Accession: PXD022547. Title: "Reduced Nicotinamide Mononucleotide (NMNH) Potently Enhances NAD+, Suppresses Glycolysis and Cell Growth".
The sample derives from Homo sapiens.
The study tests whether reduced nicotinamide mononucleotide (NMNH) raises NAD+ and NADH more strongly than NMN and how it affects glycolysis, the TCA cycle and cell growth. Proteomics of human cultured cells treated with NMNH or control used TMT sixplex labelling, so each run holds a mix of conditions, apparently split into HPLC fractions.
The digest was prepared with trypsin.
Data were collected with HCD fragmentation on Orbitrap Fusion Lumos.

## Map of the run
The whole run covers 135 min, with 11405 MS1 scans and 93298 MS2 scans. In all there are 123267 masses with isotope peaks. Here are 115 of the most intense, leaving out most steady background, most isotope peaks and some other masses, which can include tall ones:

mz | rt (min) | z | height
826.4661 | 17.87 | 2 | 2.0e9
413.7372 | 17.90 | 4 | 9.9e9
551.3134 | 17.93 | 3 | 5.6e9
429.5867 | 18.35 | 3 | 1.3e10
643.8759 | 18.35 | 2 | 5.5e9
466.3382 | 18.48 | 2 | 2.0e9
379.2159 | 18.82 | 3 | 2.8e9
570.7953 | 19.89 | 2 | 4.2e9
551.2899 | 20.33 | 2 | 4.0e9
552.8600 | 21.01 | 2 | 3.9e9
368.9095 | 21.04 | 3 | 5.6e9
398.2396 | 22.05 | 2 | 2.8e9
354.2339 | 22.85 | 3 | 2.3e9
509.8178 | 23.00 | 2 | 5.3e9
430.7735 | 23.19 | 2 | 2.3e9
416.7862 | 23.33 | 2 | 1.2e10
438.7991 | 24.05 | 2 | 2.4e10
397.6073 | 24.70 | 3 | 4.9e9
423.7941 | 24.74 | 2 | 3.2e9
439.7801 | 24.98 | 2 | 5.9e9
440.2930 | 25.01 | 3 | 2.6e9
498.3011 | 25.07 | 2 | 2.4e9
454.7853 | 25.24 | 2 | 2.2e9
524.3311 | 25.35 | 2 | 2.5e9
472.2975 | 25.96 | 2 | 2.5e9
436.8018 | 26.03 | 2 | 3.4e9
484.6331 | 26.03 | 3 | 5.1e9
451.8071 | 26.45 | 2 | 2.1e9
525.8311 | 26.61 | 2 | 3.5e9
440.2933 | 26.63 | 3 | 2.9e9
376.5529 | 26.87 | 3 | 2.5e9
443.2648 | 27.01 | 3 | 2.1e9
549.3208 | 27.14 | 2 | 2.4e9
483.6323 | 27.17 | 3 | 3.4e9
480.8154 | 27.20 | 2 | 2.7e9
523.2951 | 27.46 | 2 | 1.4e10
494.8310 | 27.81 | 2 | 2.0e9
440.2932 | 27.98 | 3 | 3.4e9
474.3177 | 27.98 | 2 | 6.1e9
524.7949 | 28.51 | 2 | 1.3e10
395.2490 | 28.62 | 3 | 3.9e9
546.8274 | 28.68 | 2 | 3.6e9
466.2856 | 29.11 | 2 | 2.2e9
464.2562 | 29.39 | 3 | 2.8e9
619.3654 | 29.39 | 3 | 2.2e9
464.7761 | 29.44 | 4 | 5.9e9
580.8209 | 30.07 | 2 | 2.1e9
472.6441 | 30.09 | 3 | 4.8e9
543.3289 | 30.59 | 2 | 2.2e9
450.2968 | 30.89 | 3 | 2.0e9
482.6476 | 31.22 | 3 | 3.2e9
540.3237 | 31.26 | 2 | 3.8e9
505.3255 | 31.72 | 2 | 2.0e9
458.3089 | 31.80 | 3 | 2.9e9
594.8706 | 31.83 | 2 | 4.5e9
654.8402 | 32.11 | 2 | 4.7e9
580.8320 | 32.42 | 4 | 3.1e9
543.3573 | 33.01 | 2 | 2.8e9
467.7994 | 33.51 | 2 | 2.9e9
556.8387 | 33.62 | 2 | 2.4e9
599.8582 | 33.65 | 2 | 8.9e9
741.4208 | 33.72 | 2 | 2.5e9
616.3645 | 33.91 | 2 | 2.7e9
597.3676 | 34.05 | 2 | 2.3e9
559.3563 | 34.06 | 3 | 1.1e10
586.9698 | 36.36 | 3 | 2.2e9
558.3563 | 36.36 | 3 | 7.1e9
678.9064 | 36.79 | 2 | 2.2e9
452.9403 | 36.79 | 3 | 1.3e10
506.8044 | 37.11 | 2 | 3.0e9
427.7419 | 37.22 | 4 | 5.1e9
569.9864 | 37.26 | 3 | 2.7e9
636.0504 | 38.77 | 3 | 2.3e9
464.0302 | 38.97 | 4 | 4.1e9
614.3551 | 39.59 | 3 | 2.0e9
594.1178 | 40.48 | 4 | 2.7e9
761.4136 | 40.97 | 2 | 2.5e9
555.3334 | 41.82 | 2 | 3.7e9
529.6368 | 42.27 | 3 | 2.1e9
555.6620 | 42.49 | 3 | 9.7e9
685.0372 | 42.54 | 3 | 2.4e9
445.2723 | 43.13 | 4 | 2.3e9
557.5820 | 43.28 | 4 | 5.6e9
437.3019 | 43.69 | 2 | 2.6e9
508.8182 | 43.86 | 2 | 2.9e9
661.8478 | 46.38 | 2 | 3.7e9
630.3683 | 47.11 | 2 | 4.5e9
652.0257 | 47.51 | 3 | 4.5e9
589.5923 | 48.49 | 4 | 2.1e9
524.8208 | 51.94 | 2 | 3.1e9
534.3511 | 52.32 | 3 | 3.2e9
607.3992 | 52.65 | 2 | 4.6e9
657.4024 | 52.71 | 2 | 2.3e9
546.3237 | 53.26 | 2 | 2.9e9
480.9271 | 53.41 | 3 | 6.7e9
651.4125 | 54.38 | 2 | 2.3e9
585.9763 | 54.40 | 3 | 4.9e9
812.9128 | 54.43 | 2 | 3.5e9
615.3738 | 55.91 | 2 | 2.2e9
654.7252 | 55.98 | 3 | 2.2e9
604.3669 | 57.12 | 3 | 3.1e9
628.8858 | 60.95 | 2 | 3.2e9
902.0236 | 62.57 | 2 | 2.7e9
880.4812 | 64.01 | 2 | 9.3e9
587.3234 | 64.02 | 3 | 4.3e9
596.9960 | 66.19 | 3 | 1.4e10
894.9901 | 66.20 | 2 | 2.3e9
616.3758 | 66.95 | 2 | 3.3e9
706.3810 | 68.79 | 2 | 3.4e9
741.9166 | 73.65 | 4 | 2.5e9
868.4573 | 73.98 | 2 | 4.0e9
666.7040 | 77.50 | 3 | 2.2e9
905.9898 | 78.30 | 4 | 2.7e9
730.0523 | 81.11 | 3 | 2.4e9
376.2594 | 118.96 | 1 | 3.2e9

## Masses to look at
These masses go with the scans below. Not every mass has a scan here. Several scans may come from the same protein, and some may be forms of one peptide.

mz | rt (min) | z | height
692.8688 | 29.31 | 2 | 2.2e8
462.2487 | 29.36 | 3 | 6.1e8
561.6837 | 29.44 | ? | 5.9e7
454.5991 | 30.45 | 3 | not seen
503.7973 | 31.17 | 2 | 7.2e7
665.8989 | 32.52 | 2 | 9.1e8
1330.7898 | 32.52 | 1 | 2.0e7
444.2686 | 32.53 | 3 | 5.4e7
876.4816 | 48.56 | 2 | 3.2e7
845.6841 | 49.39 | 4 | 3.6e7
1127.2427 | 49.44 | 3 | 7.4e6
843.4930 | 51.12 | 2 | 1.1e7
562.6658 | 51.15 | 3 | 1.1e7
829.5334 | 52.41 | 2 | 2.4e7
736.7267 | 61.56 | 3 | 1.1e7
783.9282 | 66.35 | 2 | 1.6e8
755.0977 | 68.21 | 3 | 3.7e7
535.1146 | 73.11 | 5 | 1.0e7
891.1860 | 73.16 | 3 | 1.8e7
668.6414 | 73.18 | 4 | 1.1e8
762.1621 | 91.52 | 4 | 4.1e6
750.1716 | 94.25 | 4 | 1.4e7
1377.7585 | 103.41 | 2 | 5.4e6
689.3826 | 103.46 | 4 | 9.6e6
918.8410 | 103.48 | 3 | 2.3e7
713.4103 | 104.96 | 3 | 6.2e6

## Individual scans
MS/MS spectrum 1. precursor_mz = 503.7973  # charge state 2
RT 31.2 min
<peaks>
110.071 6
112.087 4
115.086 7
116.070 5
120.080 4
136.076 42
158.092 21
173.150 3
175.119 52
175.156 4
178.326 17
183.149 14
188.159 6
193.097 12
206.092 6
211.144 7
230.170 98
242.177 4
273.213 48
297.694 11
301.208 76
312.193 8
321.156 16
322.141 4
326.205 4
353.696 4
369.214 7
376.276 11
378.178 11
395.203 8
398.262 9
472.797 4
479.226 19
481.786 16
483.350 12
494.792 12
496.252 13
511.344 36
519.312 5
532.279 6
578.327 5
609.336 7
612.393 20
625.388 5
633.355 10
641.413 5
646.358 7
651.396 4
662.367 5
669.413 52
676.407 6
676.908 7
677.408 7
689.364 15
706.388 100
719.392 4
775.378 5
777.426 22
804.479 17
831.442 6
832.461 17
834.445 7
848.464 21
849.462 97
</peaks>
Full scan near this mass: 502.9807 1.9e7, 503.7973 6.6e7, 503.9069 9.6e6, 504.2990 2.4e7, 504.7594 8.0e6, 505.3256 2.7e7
Peak annotations: imm. R-NH3 112.087, imm. Y 136.076, y1-NH3 158.092, y1 175.119, int. PI-CO 183.149, int. PI 211.144, tag ion 230.170, a1 273.213, b1 301.208, int. PIT 312.193, y2-NH3 321.156, int. TGY 322.141, y6++ 353.696, int. PITG 369.214, y3-NH3 378.178, y3 395.203, b2 398.262, y4-NH3 479.226, a3 483.350, prec-H2O++ 494.792, y4 496.252, b3 511.344, int. PITGY 532.279, y5 609.336, b4 612.393, b5 669.413, y6-NH3 689.364, y6 706.388
ID: (+229.16)-APITGYR
ID confidence: 0.99

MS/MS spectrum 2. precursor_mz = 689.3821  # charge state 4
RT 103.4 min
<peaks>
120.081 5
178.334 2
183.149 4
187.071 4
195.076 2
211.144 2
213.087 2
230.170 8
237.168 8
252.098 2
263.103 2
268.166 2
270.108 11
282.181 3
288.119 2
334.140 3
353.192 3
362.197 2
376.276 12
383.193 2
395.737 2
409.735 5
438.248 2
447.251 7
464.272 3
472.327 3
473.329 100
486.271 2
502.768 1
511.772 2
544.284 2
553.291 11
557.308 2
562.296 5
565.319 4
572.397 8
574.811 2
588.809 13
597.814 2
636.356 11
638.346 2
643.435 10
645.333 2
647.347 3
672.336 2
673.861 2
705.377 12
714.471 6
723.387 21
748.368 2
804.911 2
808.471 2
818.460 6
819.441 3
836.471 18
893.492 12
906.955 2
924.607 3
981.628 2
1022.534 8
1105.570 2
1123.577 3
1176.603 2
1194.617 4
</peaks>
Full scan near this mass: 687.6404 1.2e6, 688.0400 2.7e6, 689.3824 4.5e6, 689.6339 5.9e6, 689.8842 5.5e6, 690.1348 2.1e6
Peak annotations: imm. F 120.081, int. PL-CO 183.149, int. GE 187.071, int. PL 211.144, tag ion 230.170, y2++ 237.168, int. FD 263.103, int. GPL 268.166, int. GET-H2O 270.108, int. PLA 282.181, int. GET 288.119, int. AFD 334.140, y1 376.276, b2 464.272, y2 473.329, b3 565.319, y3 572.397, b4 636.356, y4 643.435, b5-H2O 705.377, y5 714.471, b5 723.387, a6 808.471, b6-H2O 818.460, b6 836.471, b7 893.492, y7 924.607, y8 981.628, b8 1022.534, b9-H2O 1105.570, b9 1123.577, b10-H2O 1176.603, b10 1194.617
ID: (+229.16)-AYTASLGETAVAFDFGPLAAVPK(+229.16)
ID confidence: 0.99

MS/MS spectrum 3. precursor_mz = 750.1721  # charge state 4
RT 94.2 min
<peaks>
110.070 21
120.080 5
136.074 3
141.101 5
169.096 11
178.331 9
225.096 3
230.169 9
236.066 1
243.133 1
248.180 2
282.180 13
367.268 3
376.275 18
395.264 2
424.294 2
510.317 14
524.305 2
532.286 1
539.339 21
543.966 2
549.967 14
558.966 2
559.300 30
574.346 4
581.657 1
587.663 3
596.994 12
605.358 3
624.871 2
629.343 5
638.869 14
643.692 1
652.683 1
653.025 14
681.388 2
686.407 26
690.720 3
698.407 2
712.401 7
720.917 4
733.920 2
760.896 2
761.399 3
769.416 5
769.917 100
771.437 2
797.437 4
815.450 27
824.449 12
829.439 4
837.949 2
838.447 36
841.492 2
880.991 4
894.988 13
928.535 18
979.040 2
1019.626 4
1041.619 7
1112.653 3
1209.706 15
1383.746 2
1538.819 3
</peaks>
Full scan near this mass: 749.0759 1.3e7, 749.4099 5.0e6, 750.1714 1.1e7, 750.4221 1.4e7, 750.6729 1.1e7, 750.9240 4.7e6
Peak annotations: imm. H 110.070, imm. F 120.080, imm. Y 136.074, int. PA-CO 141.101, int. PA 169.096, tag ion 230.169, int. LE 243.133, int. LPA 282.180, y1 376.275, int. LPAL 395.264, b3++ 424.294, b5++ 510.317, int. PALLE 524.305, y2 539.339, b10+++ 559.300, b6++ 574.346, b11+++ 596.994, y8++ 605.358, b12+++ 629.343, b7++ 638.869, b13+++ 653.025, y3 686.407, b14+++ 690.720, b8++ 712.401, b9-NH3++ 761.399, b9++ 769.917, y4-H2O 797.437, y4 815.450, b10-H2O++ 829.439, b10++ 838.447, b11++ 894.988, y5 928.535, b13++ 979.040, b5 1019.626, y6 1041.619, y7 1112.653, y8 1209.706, b9 1538.819
ID: (+229.16)-FK(+229.16)IGDQEFDHLPALLEFYK(+229.16)
ID confidence: 0.99

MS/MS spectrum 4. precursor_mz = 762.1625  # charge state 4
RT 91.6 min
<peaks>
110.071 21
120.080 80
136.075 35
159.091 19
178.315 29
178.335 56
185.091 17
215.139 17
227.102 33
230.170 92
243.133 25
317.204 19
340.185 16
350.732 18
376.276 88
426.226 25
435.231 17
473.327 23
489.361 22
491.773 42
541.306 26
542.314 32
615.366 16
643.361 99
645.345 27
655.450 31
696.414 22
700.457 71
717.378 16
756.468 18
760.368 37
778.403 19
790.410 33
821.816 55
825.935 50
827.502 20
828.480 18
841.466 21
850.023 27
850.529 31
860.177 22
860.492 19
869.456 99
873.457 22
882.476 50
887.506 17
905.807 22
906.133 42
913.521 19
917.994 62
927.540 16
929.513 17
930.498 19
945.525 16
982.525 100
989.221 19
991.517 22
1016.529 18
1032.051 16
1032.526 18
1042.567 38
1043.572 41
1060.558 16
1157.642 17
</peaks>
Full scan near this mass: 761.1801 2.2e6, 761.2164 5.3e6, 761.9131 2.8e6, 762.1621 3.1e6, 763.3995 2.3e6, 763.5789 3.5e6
Peak annotations: imm. F 120.080, imm. W 159.091, int. EL-CO 215.139, int. PE 227.102, tag ion 230.170, int. EL 243.133, b1 317.204, int. PEL 340.185, y4++ 350.732, y1 376.276, y2 489.361, b3 542.314, a4 615.366, b4 643.361, y4 700.457, y10++ 790.410, y11++ 825.935, a6 841.466, y5 860.492, b6 869.456, y12++ 882.476, y13++ 917.994, y15++ 1032.051
ID: (+229.16)-SPQTPELVEALAFREWTC(+57.02)PNLK(+229.16) selected as M+1
ID confidence: 0.99

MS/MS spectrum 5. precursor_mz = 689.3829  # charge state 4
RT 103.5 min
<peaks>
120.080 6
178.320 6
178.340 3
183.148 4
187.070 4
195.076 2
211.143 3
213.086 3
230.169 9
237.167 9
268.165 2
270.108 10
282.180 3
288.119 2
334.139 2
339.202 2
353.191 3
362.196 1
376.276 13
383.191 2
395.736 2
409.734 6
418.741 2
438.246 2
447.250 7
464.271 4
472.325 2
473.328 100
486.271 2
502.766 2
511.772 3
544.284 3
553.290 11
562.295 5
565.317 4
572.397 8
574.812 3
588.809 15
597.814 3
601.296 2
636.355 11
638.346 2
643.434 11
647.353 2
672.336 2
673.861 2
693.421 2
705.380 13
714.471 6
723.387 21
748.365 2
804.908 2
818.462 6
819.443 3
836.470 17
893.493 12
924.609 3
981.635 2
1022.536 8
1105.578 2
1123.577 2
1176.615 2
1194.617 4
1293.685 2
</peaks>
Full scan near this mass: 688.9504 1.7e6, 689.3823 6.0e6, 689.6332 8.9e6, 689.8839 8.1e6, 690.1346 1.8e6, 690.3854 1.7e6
Same precursor as scan 2 and at about the same time. Shared peaks include that scan's y1, y2, y2++, y3, y4, y5, y7 and y8.
Peak annotations: imm. F 120.080, int. PL-CO 183.148, int. GE 187.070, int. PL 211.143, tag ion 230.169, y2++ 237.167, int. GPL 268.165, int. GET-H2O 270.108, int. PLA 282.180, int. GET 288.119, int. AFD 334.139, int. GPLA 339.202, y1 376.276, b2 464.271, y2 473.328, b3 565.317, y3 572.397, b4 636.355, y4 643.434, b5-H2O 705.380, y5 714.471, b5 723.387, b6-H2O 818.462, b6 836.470, b7 893.493, y7 924.609, y8 981.635, b8 1022.536, b9-H2O 1105.578, b9 1123.577, b10-H2O 1176.615, b10 1194.617, b11 1293.685
ID: (+229.16)-AYTASLGETAVAFDFGPLAAVPK(+229.16)
ID confidence: 0.99

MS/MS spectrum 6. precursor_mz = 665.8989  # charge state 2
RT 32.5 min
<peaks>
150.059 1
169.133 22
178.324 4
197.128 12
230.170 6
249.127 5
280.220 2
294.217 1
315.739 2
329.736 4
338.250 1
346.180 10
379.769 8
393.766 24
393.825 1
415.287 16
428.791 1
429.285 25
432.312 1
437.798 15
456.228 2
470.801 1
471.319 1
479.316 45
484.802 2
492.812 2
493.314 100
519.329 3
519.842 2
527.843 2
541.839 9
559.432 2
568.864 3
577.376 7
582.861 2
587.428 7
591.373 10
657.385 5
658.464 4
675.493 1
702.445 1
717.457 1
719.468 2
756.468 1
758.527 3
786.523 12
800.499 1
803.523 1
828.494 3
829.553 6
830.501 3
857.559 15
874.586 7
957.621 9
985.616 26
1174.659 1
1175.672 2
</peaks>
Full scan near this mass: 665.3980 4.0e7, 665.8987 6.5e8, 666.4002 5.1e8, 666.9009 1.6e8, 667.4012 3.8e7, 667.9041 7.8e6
Peak annotations: y1 150.059, int. PV-CO 169.133, int. PV 197.128, tag ion 230.170, y2 249.127, y3 346.180, b4++ 429.285, y4-H2O 456.228, b5-NH3++ 484.802, b5++ 493.314, b6++ 541.839, a1 559.432, b7-NH3++ 582.861, b1 587.428, b7++ 591.373, prec-NH3++ 657.385, b2 658.464, a3 758.527, b3 786.523, b4 857.559, a5 957.621, b5 985.616
ID: (+229.16)-K(+229.16)AQAQPVM
ID confidence: 0.99

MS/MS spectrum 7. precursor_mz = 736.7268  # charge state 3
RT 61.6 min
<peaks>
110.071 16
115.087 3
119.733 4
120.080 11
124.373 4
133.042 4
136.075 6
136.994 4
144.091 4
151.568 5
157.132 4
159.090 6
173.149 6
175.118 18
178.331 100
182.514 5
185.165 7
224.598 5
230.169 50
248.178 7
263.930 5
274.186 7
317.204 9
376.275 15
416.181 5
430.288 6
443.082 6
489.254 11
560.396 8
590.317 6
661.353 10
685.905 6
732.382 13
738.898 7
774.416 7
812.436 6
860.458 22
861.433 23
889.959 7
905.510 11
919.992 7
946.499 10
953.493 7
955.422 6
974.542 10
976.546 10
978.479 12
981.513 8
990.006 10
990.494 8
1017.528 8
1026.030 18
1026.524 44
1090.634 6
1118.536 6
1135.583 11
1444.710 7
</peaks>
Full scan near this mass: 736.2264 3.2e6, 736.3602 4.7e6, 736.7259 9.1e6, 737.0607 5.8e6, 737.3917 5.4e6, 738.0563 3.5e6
Peak annotations: imm. C(cam) 133.042, imm. W 159.090, y1 175.118, tag ion 230.169, b1 317.204, b2 430.288, y3 489.254, b3 590.317, b4 661.353, b5 732.382, y9++ 738.898, y10++ 774.416, b11++ 860.458, b6 861.433, y12++ 889.959, y13++ 946.499, b12++ 953.493, b13++ 1017.528, y6 1135.583
ID: (+229.16)-SLC(+57.02)AAELVC(+57.02)K(+229.16)EWQR
ID confidence: 0.99

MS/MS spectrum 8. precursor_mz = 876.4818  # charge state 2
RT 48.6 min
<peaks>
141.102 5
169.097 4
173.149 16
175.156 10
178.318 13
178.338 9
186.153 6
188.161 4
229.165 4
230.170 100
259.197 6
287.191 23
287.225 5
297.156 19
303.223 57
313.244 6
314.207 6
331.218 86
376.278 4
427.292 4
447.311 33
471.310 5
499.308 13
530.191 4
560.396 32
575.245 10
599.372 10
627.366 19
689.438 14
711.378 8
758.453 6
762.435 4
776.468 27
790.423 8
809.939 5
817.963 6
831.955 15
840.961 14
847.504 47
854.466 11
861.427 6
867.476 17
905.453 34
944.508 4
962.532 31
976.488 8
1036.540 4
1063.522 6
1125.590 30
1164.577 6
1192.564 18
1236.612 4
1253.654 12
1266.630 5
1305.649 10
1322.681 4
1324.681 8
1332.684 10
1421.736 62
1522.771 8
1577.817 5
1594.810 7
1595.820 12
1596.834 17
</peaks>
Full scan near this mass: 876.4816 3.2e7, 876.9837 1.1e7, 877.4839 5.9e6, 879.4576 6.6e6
Peak annotations: tag ion 230.170, y1 376.278, y2 447.311, y3 560.396, y4 689.438, prec-H2O++ 867.476, b8 1063.522, a9 1164.577, b9 1192.564, b10 1305.649
ID: (+229.16)-DGFENVATELAK(+229.16)
ID confidence: 0.45

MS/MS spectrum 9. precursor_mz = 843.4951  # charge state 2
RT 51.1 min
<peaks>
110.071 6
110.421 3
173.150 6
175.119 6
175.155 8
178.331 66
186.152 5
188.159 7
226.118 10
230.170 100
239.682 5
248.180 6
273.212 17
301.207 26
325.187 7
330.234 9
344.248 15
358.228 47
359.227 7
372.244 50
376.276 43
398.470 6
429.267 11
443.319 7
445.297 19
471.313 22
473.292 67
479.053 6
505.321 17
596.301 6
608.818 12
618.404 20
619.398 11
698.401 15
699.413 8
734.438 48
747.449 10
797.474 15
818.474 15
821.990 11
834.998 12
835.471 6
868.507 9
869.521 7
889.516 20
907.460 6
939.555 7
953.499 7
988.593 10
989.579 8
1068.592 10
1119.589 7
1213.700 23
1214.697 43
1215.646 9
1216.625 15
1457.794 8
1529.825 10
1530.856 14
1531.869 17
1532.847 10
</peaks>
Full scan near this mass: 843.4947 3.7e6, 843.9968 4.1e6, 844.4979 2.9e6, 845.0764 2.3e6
Peak annotations: int. PQ 226.118, tag ion 230.170, a1 273.212, b1 301.207, int. PQV 325.187, a2 344.248, b2 372.244, y1 376.276, a3 445.297, b3 473.292, y2 505.321, int. PQVAAE 596.301, y3 618.404, b5 698.401, y4 747.449, b6 797.474, y5 818.474, prec-NH3++ 834.998, b7 868.507, y6 889.516, b8 939.555, y7 988.593, b9 1068.592, y9 1213.700
ID: (+229.16)-AATPQVAAELEK(+229.16)
ID confidence: 0.99

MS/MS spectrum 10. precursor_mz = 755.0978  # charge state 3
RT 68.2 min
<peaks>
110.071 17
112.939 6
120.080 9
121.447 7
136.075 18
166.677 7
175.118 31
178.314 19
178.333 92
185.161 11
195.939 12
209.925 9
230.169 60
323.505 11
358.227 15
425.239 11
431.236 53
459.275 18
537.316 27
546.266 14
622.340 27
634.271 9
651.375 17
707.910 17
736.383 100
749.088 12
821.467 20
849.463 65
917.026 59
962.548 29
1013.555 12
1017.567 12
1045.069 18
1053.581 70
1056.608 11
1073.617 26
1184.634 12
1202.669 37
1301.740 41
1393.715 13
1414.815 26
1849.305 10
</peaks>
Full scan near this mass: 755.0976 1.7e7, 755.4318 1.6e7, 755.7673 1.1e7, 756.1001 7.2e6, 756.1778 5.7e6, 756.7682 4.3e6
Peak annotations: imm. Y 136.075, y1 175.118, tag ion 230.169, b2 358.227, y3 431.236, b3 459.275, y4 546.266, b4 622.340, y10++ 707.910, b5 736.383, prec-H2O+++ 749.088, y12++ 821.467, b6 849.463, b13++ 917.026, y10 1414.815
ID: (+229.16)-GATYNIVVEALK(+229.16)DQQR
ID confidence: 0.75

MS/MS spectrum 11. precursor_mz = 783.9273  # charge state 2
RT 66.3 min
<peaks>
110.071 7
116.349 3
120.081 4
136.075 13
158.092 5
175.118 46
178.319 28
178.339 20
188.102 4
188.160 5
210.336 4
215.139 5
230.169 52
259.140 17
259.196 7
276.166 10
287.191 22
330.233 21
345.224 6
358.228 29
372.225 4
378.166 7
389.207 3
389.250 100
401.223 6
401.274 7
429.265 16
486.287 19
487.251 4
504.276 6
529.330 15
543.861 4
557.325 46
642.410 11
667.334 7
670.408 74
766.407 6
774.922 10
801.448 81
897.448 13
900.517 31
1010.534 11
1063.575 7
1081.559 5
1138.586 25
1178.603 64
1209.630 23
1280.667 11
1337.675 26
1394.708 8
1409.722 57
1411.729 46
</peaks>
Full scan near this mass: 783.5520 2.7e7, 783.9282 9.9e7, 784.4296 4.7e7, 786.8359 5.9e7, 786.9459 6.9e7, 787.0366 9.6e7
Peak annotations: imm. Y 136.075, y1-NH3 158.092, y1 175.118, int. IT 215.139, tag ion 230.169, y2-NH3 259.140, a1 259.196, y2 276.166, b1 287.191, a2 330.233, b2 358.228, y3-NH3 372.225, int. VYD 378.166, y3 389.250, a3 401.274, b3 429.265, b4 486.287, y4-NH3 487.251, y4 504.276, a5 529.330, b5 557.325, a6 642.410, y5 667.334, b6 670.408, y6 766.407, prec-H2O++ 774.922, b7 801.448, y7 897.448, b8 900.517, y8 1010.534, b9 1063.575, y9 1081.559, y10 1138.586, b10 1178.603, y11 1209.630, y12 1280.667
ID: (+229.16)-GAAGALMVYDITR
ID confidence: 0.99

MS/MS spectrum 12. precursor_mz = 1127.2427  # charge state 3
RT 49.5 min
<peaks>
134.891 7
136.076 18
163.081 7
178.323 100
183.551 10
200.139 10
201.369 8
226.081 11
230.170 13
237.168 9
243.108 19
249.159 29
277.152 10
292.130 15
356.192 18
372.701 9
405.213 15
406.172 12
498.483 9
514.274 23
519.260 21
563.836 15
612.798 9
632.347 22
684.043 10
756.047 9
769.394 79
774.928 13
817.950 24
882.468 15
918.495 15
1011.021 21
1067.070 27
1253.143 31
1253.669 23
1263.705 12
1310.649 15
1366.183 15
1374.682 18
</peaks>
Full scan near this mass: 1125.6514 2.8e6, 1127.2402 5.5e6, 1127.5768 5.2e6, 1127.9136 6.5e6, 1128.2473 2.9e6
Peak annotations: imm. Y 136.076, tag ion 230.170, int. QN 243.108, a2 249.159, b2 277.152, int. YQ 292.130, int. QNI 356.192, b3 405.213, int. YQN 406.172, y5 514.274, b4 519.260, y9++ 563.836, b5 632.347, y8 769.394, y14++ 817.950, y15++ 882.468, y19++ 1067.070, y23++ 1253.143, y10 1263.705, y24++ 1310.649, y25-NH3++ 1366.183, y25++ 1374.682
ID: IYQNIQDGSLDLNAAESGVQHK(+229.16)PSAPQGGR
ID confidence: 0.90

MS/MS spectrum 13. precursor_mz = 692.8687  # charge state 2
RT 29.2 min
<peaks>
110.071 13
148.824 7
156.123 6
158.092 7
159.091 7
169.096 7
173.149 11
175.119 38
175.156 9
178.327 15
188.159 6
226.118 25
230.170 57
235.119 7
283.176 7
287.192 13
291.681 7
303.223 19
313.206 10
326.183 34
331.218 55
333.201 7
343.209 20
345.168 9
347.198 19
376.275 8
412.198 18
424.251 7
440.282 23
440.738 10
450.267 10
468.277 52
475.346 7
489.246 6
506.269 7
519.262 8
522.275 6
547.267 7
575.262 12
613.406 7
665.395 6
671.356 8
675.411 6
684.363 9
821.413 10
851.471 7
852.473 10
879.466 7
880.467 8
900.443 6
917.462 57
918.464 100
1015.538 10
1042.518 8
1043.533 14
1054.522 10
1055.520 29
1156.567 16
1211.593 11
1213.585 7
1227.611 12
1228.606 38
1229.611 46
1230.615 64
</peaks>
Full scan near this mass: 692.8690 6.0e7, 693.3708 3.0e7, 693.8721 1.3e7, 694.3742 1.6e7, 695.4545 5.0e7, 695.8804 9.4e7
Peak annotations: imm. H 110.071, y1-NH3 158.092, imm. W 159.091, y1 175.119, tag ion 230.170, a1 303.223, y3-NH3 326.183, b1 331.218, y3 343.209, b4++ 347.198, int. PQW 412.198, a2 440.282, b2-H2O 450.267, b2 468.277, y4-NH3 489.246, y4 506.269, int. PQWY 575.262, a5 851.471, b5 879.466, y7-NH3 900.443, y7 917.462, y8 1054.522
ID: (+229.16)-THPQWYPAR
ID confidence: 0.99

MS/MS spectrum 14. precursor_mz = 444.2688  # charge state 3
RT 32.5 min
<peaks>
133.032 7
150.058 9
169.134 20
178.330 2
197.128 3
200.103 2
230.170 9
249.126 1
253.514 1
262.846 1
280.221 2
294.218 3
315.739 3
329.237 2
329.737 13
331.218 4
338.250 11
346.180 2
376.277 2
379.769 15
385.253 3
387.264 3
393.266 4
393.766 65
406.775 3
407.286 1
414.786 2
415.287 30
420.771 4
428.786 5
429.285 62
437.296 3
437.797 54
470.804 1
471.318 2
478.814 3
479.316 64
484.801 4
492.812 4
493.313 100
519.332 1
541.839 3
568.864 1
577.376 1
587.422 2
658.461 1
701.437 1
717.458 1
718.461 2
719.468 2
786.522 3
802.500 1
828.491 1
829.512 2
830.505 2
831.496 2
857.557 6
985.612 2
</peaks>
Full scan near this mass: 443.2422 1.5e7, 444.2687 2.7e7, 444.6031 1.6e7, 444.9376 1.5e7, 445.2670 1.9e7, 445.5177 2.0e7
Same neutral mass as scan 6, in a different charge state and at about the same time. Shared peaks include scan 6's b4, b4++, b5, b5++, b6++, y1, y2 and y3.
Peak annotations: y1 150.058, int. PV-CO 169.134, int. PV 197.128, int. AQ 200.103, tag ion 230.170, y2 249.126, b1++ 294.218, b2++ 329.737, y3 346.180, b3-NH3++ 385.253, b3++ 393.766, b4-NH3++ 420.771, b4++ 429.285, b5-NH3++ 484.801, b5++ 493.313, b6++ 541.839, b1 587.422, b2 658.461, b3 786.522, b4 857.557, b5 985.612
ID: (+229.16)-K(+229.16)AQAQPVM
ID confidence: 0.99

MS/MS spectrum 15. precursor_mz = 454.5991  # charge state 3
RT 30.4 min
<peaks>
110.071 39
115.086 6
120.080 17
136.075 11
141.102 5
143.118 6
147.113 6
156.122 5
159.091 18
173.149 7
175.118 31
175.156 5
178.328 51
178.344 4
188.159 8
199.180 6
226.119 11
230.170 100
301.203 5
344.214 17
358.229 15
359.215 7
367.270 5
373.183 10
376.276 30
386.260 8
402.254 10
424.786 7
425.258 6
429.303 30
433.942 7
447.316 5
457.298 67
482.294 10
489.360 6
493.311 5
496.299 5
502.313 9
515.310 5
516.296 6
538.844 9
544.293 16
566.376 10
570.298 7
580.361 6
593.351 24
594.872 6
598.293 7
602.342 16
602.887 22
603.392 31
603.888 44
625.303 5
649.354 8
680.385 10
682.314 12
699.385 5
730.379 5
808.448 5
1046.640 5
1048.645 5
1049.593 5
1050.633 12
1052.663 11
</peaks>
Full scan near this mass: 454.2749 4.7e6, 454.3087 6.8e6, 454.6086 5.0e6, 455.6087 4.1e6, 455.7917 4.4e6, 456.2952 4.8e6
Peak annotations: imm. H 110.071, y1 175.118, tag ion 230.170, b2 344.214, y3 425.258, a3 429.303, b3 457.298, y4 496.299, y5 593.351, y6 680.385, y7 808.448
ID: (+229.16)-GGIPQSPALHR
ID confidence: 0.99

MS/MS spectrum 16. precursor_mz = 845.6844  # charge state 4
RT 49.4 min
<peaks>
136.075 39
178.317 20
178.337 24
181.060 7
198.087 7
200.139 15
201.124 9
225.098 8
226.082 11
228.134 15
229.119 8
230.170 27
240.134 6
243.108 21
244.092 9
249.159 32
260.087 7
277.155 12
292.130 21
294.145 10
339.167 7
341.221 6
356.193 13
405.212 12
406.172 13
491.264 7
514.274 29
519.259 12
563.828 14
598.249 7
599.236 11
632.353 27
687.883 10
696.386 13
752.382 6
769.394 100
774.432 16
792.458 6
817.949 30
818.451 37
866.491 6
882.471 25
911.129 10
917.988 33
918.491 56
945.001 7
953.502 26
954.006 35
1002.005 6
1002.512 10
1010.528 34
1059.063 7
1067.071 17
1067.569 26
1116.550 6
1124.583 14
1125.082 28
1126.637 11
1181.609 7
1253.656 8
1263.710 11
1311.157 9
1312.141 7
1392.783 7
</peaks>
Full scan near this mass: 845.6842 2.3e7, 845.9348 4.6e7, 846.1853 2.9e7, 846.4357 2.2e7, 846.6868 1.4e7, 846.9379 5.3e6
Same neutral mass as scan 12, at another charge and at about the same time. The peaks in common include scan 12's b4, y5, y8, y9++, y10, y14++, y15++ and y19++.
Peak annotations: imm. Y 136.075, int. NI-CO 200.139, int. SL 201.124, int. NI 228.134, int. LD 229.119, tag ion 230.170, int. QN 243.108, int. QD 244.092, a2 249.159, int. DGS 260.087, b2 277.155, int. YQ 292.130, int. QNI 356.193, b3 405.212, int. YQN 406.172, a4 491.264, y5 514.274, b4 519.259, y9++ 563.828, y10++ 632.353, y11++ 696.386, y8 769.394, y13++ 774.432, y14++ 817.949, y14++ M+1 818.451, y15++ 882.471, y16++ 917.988, y16++ M+1 918.491, y17-NH3++ 945.001, y17++ 953.502, y17++ M+1 954.006, y18++ 1010.528, y19++ 1067.071, y19++ M+1 1067.569, y20++ 1124.583, y20++ M+1 1125.082, y10 1263.710
ID: IYQNIQDGSLDLNAAESGVQHK(+229.16)PSAPQGGR
ID confidence: 0.99

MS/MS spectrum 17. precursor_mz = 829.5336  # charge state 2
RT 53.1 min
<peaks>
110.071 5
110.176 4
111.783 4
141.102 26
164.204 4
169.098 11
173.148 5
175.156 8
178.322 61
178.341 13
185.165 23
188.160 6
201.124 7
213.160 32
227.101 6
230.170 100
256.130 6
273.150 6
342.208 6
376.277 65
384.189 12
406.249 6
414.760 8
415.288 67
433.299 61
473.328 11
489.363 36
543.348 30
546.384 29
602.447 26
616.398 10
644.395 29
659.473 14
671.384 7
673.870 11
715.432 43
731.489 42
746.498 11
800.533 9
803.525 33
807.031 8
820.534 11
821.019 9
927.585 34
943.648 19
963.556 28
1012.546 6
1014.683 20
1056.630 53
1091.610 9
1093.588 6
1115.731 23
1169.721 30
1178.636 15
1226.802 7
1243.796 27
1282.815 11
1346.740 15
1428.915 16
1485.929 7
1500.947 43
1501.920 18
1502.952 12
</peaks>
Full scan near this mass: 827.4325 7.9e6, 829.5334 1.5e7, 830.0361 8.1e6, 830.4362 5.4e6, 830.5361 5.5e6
Peak annotations: tag ion 230.170, y1 376.277, y2 489.363, y3 602.447, y4 731.489, prec-H2O++ 820.534, prec-NH3++ 821.019, b6 927.585, b7 1056.630, b8 1169.721
ID: QK(+229.16)SIQIELLK(+229.16)
ID confidence: 0.60
Competing matches: (+229.16)-LERISLDILK(+229.16) [0.10]

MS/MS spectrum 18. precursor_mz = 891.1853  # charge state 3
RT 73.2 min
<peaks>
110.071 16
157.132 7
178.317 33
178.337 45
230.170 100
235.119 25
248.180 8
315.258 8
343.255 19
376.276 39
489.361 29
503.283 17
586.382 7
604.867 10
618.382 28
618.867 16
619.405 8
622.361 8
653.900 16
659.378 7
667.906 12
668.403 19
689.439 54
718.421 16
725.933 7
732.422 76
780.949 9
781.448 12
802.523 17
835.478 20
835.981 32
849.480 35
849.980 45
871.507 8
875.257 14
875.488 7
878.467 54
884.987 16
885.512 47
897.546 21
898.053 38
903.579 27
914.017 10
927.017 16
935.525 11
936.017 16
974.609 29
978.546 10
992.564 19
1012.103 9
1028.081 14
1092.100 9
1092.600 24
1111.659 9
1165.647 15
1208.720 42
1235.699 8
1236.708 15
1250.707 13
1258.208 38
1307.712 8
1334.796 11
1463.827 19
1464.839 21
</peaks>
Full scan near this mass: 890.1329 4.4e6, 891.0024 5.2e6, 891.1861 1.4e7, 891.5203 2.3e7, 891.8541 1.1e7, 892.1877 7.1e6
Peak annotations: imm. H 110.071, tag ion 230.170, int. PH 235.119, a1 315.258, b1 343.255, y1 376.276, y2 489.361, b2 503.283, y9++ 604.867, a3 622.361, b7-NH3++ 659.378, b7++ 667.906, b7++ M+1 668.403, y4 689.439, b8++ 732.422, b9++ 780.949, b9++ M+1 781.448, y5 802.523, b10++ 849.480, b10++ M+1 849.980, b5 878.467, b11++ 884.987, prec-NH3+++ 885.512, y12++ 897.546, y12++ M+1 898.053, y6 903.579, b12-NH3++ 927.017, b12++ 935.525, y7 974.609, b15++ 1092.100, y8 1111.659, y9 1208.720, b6 1235.699, b7 1334.796, b8 1463.827, b8 M+1 1464.839
ID: (+229.16)-LC(+57.02)FLDK(+229.16)VEPHATIAEIK(+229.16)
ID confidence: 0.99

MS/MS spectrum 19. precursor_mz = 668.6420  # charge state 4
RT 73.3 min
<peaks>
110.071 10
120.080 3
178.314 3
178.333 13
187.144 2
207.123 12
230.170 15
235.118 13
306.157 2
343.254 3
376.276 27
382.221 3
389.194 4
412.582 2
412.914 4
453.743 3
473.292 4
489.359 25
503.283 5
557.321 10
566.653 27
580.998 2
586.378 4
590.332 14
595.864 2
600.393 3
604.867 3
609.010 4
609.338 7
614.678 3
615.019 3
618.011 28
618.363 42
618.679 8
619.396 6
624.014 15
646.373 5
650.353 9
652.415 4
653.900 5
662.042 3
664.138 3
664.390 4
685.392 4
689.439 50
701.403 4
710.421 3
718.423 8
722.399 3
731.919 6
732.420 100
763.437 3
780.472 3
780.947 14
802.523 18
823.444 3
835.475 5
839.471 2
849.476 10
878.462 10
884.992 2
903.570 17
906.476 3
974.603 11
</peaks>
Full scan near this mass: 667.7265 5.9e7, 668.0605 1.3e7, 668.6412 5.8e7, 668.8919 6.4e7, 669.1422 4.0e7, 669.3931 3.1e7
Same neutral mass as scan 18, at another charge and at about the same time. Shared peaks include scan 18's b11++, y1, y2, y4, y5, y6, y7 and y9++.
Peak annotations: imm. H 110.071, imm. F 120.080, int. PH-CO 207.123, tag ion 230.170, int. PH 235.118, int. PHA 306.157, b1 343.254, y1 376.276, int. DK(+229.16) 473.292, y2 489.359, b2 503.283, b10+++ 566.653, int. LDK(+229.16) 586.378, b11+++ 590.332, y9-H2O++ 595.864, y3-H2O 600.393, y9++ 604.867, b6++ 618.363, b12+++ 624.014, b3 650.353, prec-H2O++++ 664.138, prec-NH3++++ 664.390, b14+++ 685.392, y4 689.439, int. DK(+229.16)VE 701.403, b8++ 732.420, b4 763.437, b9++ 780.947, y5 802.523, b10++ 849.476, b5 878.462, b11++ 884.992, y6 903.570, y7 974.603
ID: (+229.16)-LC(+57.02)FLDK(+229.16)VEPHATIAEIK(+229.16)
ID confidence: 0.99

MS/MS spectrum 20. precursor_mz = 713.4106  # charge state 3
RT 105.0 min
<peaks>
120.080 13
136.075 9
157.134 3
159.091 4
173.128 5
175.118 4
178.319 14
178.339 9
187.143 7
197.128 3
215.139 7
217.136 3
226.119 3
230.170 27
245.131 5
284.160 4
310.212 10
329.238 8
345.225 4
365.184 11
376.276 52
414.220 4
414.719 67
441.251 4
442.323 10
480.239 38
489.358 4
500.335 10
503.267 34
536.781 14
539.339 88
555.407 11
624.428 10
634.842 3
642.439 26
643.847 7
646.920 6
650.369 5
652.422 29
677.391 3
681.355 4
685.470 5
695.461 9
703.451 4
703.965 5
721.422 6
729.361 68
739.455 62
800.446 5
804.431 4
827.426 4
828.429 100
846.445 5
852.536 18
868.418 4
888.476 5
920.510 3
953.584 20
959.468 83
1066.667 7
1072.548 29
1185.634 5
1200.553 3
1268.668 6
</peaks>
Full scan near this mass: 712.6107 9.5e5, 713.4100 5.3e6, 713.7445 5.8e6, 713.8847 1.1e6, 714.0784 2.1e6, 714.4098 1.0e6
Peak annotations: imm. Y 136.075, int. LT-CO 187.143, int. LT-H2O 197.128, int. LT 215.139, int. ML-CO 217.136, tag ion 230.170, int. ML 245.131, y1 376.276, b3 503.267, y2 539.339, y3 652.422, b5 729.361, y4 739.455, b6 828.429, y5 852.536, y6 953.584, b7 959.468, y7 1066.667, b8 1072.548, b9 1185.634, b10-H2O 1268.668
ID: (+229.16)-SADPEVMLLTLSLYK(+229.16)
ID confidence: 0.99

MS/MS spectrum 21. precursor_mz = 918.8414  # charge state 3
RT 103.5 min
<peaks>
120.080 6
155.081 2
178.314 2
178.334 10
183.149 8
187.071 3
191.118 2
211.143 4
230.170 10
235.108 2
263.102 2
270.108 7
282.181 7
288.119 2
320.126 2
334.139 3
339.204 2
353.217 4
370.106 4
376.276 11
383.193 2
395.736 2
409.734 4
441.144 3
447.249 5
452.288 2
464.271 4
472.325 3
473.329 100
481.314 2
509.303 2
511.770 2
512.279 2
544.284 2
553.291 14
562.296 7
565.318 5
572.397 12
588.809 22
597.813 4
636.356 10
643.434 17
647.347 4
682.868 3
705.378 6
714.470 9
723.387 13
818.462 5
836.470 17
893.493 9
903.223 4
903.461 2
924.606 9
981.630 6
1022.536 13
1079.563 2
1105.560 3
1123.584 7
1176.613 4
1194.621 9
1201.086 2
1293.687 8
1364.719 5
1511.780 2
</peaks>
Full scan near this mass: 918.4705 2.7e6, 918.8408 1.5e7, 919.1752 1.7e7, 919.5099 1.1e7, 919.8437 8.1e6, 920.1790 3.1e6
Same neutral mass as scan 5, at another charge and at about the same time. Recurring here: that scan's b11, y1, y2, y3, y4, y5, y7 and y8.
Peak annotations: imm. F 120.080, int. GP 155.081, int. PL-CO 183.149, int. GE 187.071, int. PL 211.143, tag ion 230.170, int. FD-CO 235.108, int. FD 263.102, int. GET-H2O 270.108, int. PLA 282.181, int. GET 288.119, int. DFG 320.126, int. AFD 334.139, int. GPLA 339.204, int. PLAA 353.217, y1 376.276, int. PLAAV 452.288, b2 464.271, y2 473.329, b3 565.318, y3 572.397, b4 636.356, y4 643.434, b5-H2O 705.378, y5 714.470, b5 723.387, b6-H2O 818.462, b6 836.470, b7 893.493, y7 924.606, y8 981.630, b8 1022.536, b9 1123.584, b10-H2O 1176.613, b10 1194.621, b11 1293.687, b12 1364.719
ID: (+229.16)-AYTASLGETAVAFDFGPLAAVPK(+229.16)
ID confidence: 0.99

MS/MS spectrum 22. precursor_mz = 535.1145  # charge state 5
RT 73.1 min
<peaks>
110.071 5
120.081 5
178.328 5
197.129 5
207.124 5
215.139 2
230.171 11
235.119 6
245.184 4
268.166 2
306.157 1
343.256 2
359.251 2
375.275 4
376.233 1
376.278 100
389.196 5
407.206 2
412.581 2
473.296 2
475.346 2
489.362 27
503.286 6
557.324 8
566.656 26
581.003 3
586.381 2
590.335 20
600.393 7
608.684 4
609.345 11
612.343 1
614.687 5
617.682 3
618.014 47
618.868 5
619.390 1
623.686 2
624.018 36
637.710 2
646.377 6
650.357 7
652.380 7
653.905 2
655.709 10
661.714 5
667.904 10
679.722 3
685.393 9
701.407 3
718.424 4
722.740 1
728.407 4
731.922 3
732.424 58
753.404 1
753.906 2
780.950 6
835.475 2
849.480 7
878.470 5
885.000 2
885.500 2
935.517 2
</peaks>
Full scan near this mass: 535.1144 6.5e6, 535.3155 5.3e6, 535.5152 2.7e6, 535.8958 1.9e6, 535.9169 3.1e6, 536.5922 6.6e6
Same neutral mass as scan 18, in a different charge state and at about the same time. The peaks in common include scan 18's b7++, b8++, b9++, b10++, b11++, b12++, y1 and y2.
Peak annotations: imm. H 110.071, imm. F 120.081, int. TI-H2O 197.129, int. PH-CO 207.124, int. TI 215.139, tag ion 230.171, int. PH 235.119, y2++ 245.184, int. PHA 306.157, b1 343.256, y1-NH3 359.251, y1 376.278, int. PHAT 407.206, int. DK(+229.16) 473.296, y2 489.362, b2 503.286, b10+++ 566.656, int. LDK(+229.16) 586.381, b11+++ 590.335, y3-H2O 600.393, b12+++ 624.018, b3 650.357, b13+++ 661.714, b7++ 667.904, b14+++ 685.393, int. DK(+229.16)VE 701.407, b15+++ 728.407, b8++ 732.424, b9++ 780.950, b10++ 849.480, b5 878.470, b11++ 885.000, b11++ M+1 885.500, b12++ 935.517
ID: (+229.16)-LC(+57.02)FLDK(+229.16)VEPHATIAEIK(+229.16)
ID confidence: 0.99

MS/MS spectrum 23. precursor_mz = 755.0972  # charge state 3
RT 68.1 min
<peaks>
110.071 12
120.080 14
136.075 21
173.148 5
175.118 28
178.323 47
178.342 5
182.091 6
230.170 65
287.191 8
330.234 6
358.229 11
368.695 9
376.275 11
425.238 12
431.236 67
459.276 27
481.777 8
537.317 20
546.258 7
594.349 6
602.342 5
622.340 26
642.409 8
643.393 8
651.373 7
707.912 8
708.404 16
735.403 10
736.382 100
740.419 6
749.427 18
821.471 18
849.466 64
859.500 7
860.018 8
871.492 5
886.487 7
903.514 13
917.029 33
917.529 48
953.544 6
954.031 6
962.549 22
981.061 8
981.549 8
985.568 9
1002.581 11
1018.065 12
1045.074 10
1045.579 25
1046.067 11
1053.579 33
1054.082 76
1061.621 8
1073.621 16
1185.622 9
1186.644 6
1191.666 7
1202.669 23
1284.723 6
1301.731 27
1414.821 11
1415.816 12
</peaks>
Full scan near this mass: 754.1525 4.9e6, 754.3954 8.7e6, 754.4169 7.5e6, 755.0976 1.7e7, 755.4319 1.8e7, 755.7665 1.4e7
Peak annotations: imm. Y 136.075, y1 175.118, tag ion 230.170, b1 287.191, a2 330.234, b2 358.229, y3 431.236, b3 459.276, y4 546.258, a4 594.349, y13+++ 602.342, b4 622.340, y10++ 707.912, b5 736.382, prec-NH3+++ 749.427, y12++ 821.471, b6 849.466, y5-NH3 886.487, y5 903.514, b13++ 917.029, b13++ M+1 917.529, y14++ 953.544, b14++ 981.061, b15++ 1045.074, y10 1414.821, y10 M+1 1415.816
ID: (+229.16)-GATYNIVVEALK(+229.16)DQQR
ID confidence: 0.75

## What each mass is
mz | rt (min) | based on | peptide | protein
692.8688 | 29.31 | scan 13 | (+229.16)-THPQWYPAR | TECR
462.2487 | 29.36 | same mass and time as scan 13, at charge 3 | (+229.16)-THPQWYPAR | TECR
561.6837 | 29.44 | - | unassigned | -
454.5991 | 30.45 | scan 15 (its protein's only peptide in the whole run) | (+229.16)-GGIPQSPALHR | SZT2 (rests on one peptide)
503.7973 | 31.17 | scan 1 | (+229.16)-APITGYR | FN1
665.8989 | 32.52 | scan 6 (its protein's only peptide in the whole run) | (+229.16)-K(+229.16)AQAQPVM | ATP5PB (rests on one peptide)
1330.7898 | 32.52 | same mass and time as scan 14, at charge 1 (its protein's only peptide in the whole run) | (+229.16)-K(+229.16)AQAQPVM | ATP5PB (rests on one peptide)
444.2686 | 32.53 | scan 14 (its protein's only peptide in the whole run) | (+229.16)-K(+229.16)AQAQPVM | ATP5PB (rests on one peptide)
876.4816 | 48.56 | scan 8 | (+229.16)-DGFENVATELAK(+229.16) (only a guess) | LRRCC1, if the peptide is right
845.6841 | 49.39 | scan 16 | IYQNIQDGSLDLNAAESGVQHK(+229.16)PSAPQGGR | RAB14
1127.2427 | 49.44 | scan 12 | IYQNIQDGSLDLNAAESGVQHK(+229.16)PSAPQGGR | RAB14
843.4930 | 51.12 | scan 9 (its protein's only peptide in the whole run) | (+229.16)-AATPQVAAELEK(+229.16) | TRUB2 (rests on one peptide)
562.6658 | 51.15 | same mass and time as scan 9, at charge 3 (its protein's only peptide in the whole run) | (+229.16)-AATPQVAAELEK(+229.16) | TRUB2 (rests on one peptide)
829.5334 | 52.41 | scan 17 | QK(+229.16)SIQIELLK(+229.16) (uncertain) | LRRCC1, if the peptide is right
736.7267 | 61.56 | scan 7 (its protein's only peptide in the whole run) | (+229.16)-SLC(+57.02)AAELVC(+57.02)K(+229.16)EWQR | FBXW11 (rests on one peptide)
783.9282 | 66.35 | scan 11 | (+229.16)-GAAGALMVYDITR | RAB14
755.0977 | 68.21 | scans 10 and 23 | (+229.16)-GATYNIVVEALK(+229.16)DQQR (uncertain) | -
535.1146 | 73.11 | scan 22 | (+229.16)-LC(+57.02)FLDK(+229.16)VEPHATIAEIK(+229.16) | TECR
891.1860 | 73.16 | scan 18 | (+229.16)-LC(+57.02)FLDK(+229.16)VEPHATIAEIK(+229.16) | TECR
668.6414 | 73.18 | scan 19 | (+229.16)-LC(+57.02)FLDK(+229.16)VEPHATIAEIK(+229.16) | TECR
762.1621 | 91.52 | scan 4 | (+229.16)-SPQTPELVEALAFREWTC(+57.02)PNLK(+229.16) selected as M+1 | FAM120A
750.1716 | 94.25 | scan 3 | (+229.16)-FK(+229.16)IGDQEFDHLPALLEFYK(+229.16) | CRKL
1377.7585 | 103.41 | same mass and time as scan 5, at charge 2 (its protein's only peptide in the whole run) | (+229.16)-AYTASLGETAVAFDFGPLAAVPK(+229.16) | NUP88 (rests on one peptide)
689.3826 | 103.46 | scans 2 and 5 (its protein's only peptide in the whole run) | (+229.16)-AYTASLGETAVAFDFGPLAAVPK(+229.16) | NUP88 (rests on one peptide)
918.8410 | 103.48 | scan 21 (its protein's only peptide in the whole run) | (+229.16)-AYTASLGETAVAFDFGPLAAVPK(+229.16) | NUP88 (rests on one peptide)
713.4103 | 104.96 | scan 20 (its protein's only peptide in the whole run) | (+229.16)-SADPEVMLLTLSLYK(+229.16) | ERCC6L (rests on one peptide)

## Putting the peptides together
- Scans 11, 12 and 16: 2 peptides of Ras-related protein Rab-14 (RAB14, P61106). These scans cover residues 83-95 and 172-201 of its 215 residues.
- Scans 13, 18, 19 and 22: 2 peptides of Very-long-chain enoyl-CoA reductase (TECR, Q9NZ01). These scans cover residues 17-33 and 39-47 of its 308 residues.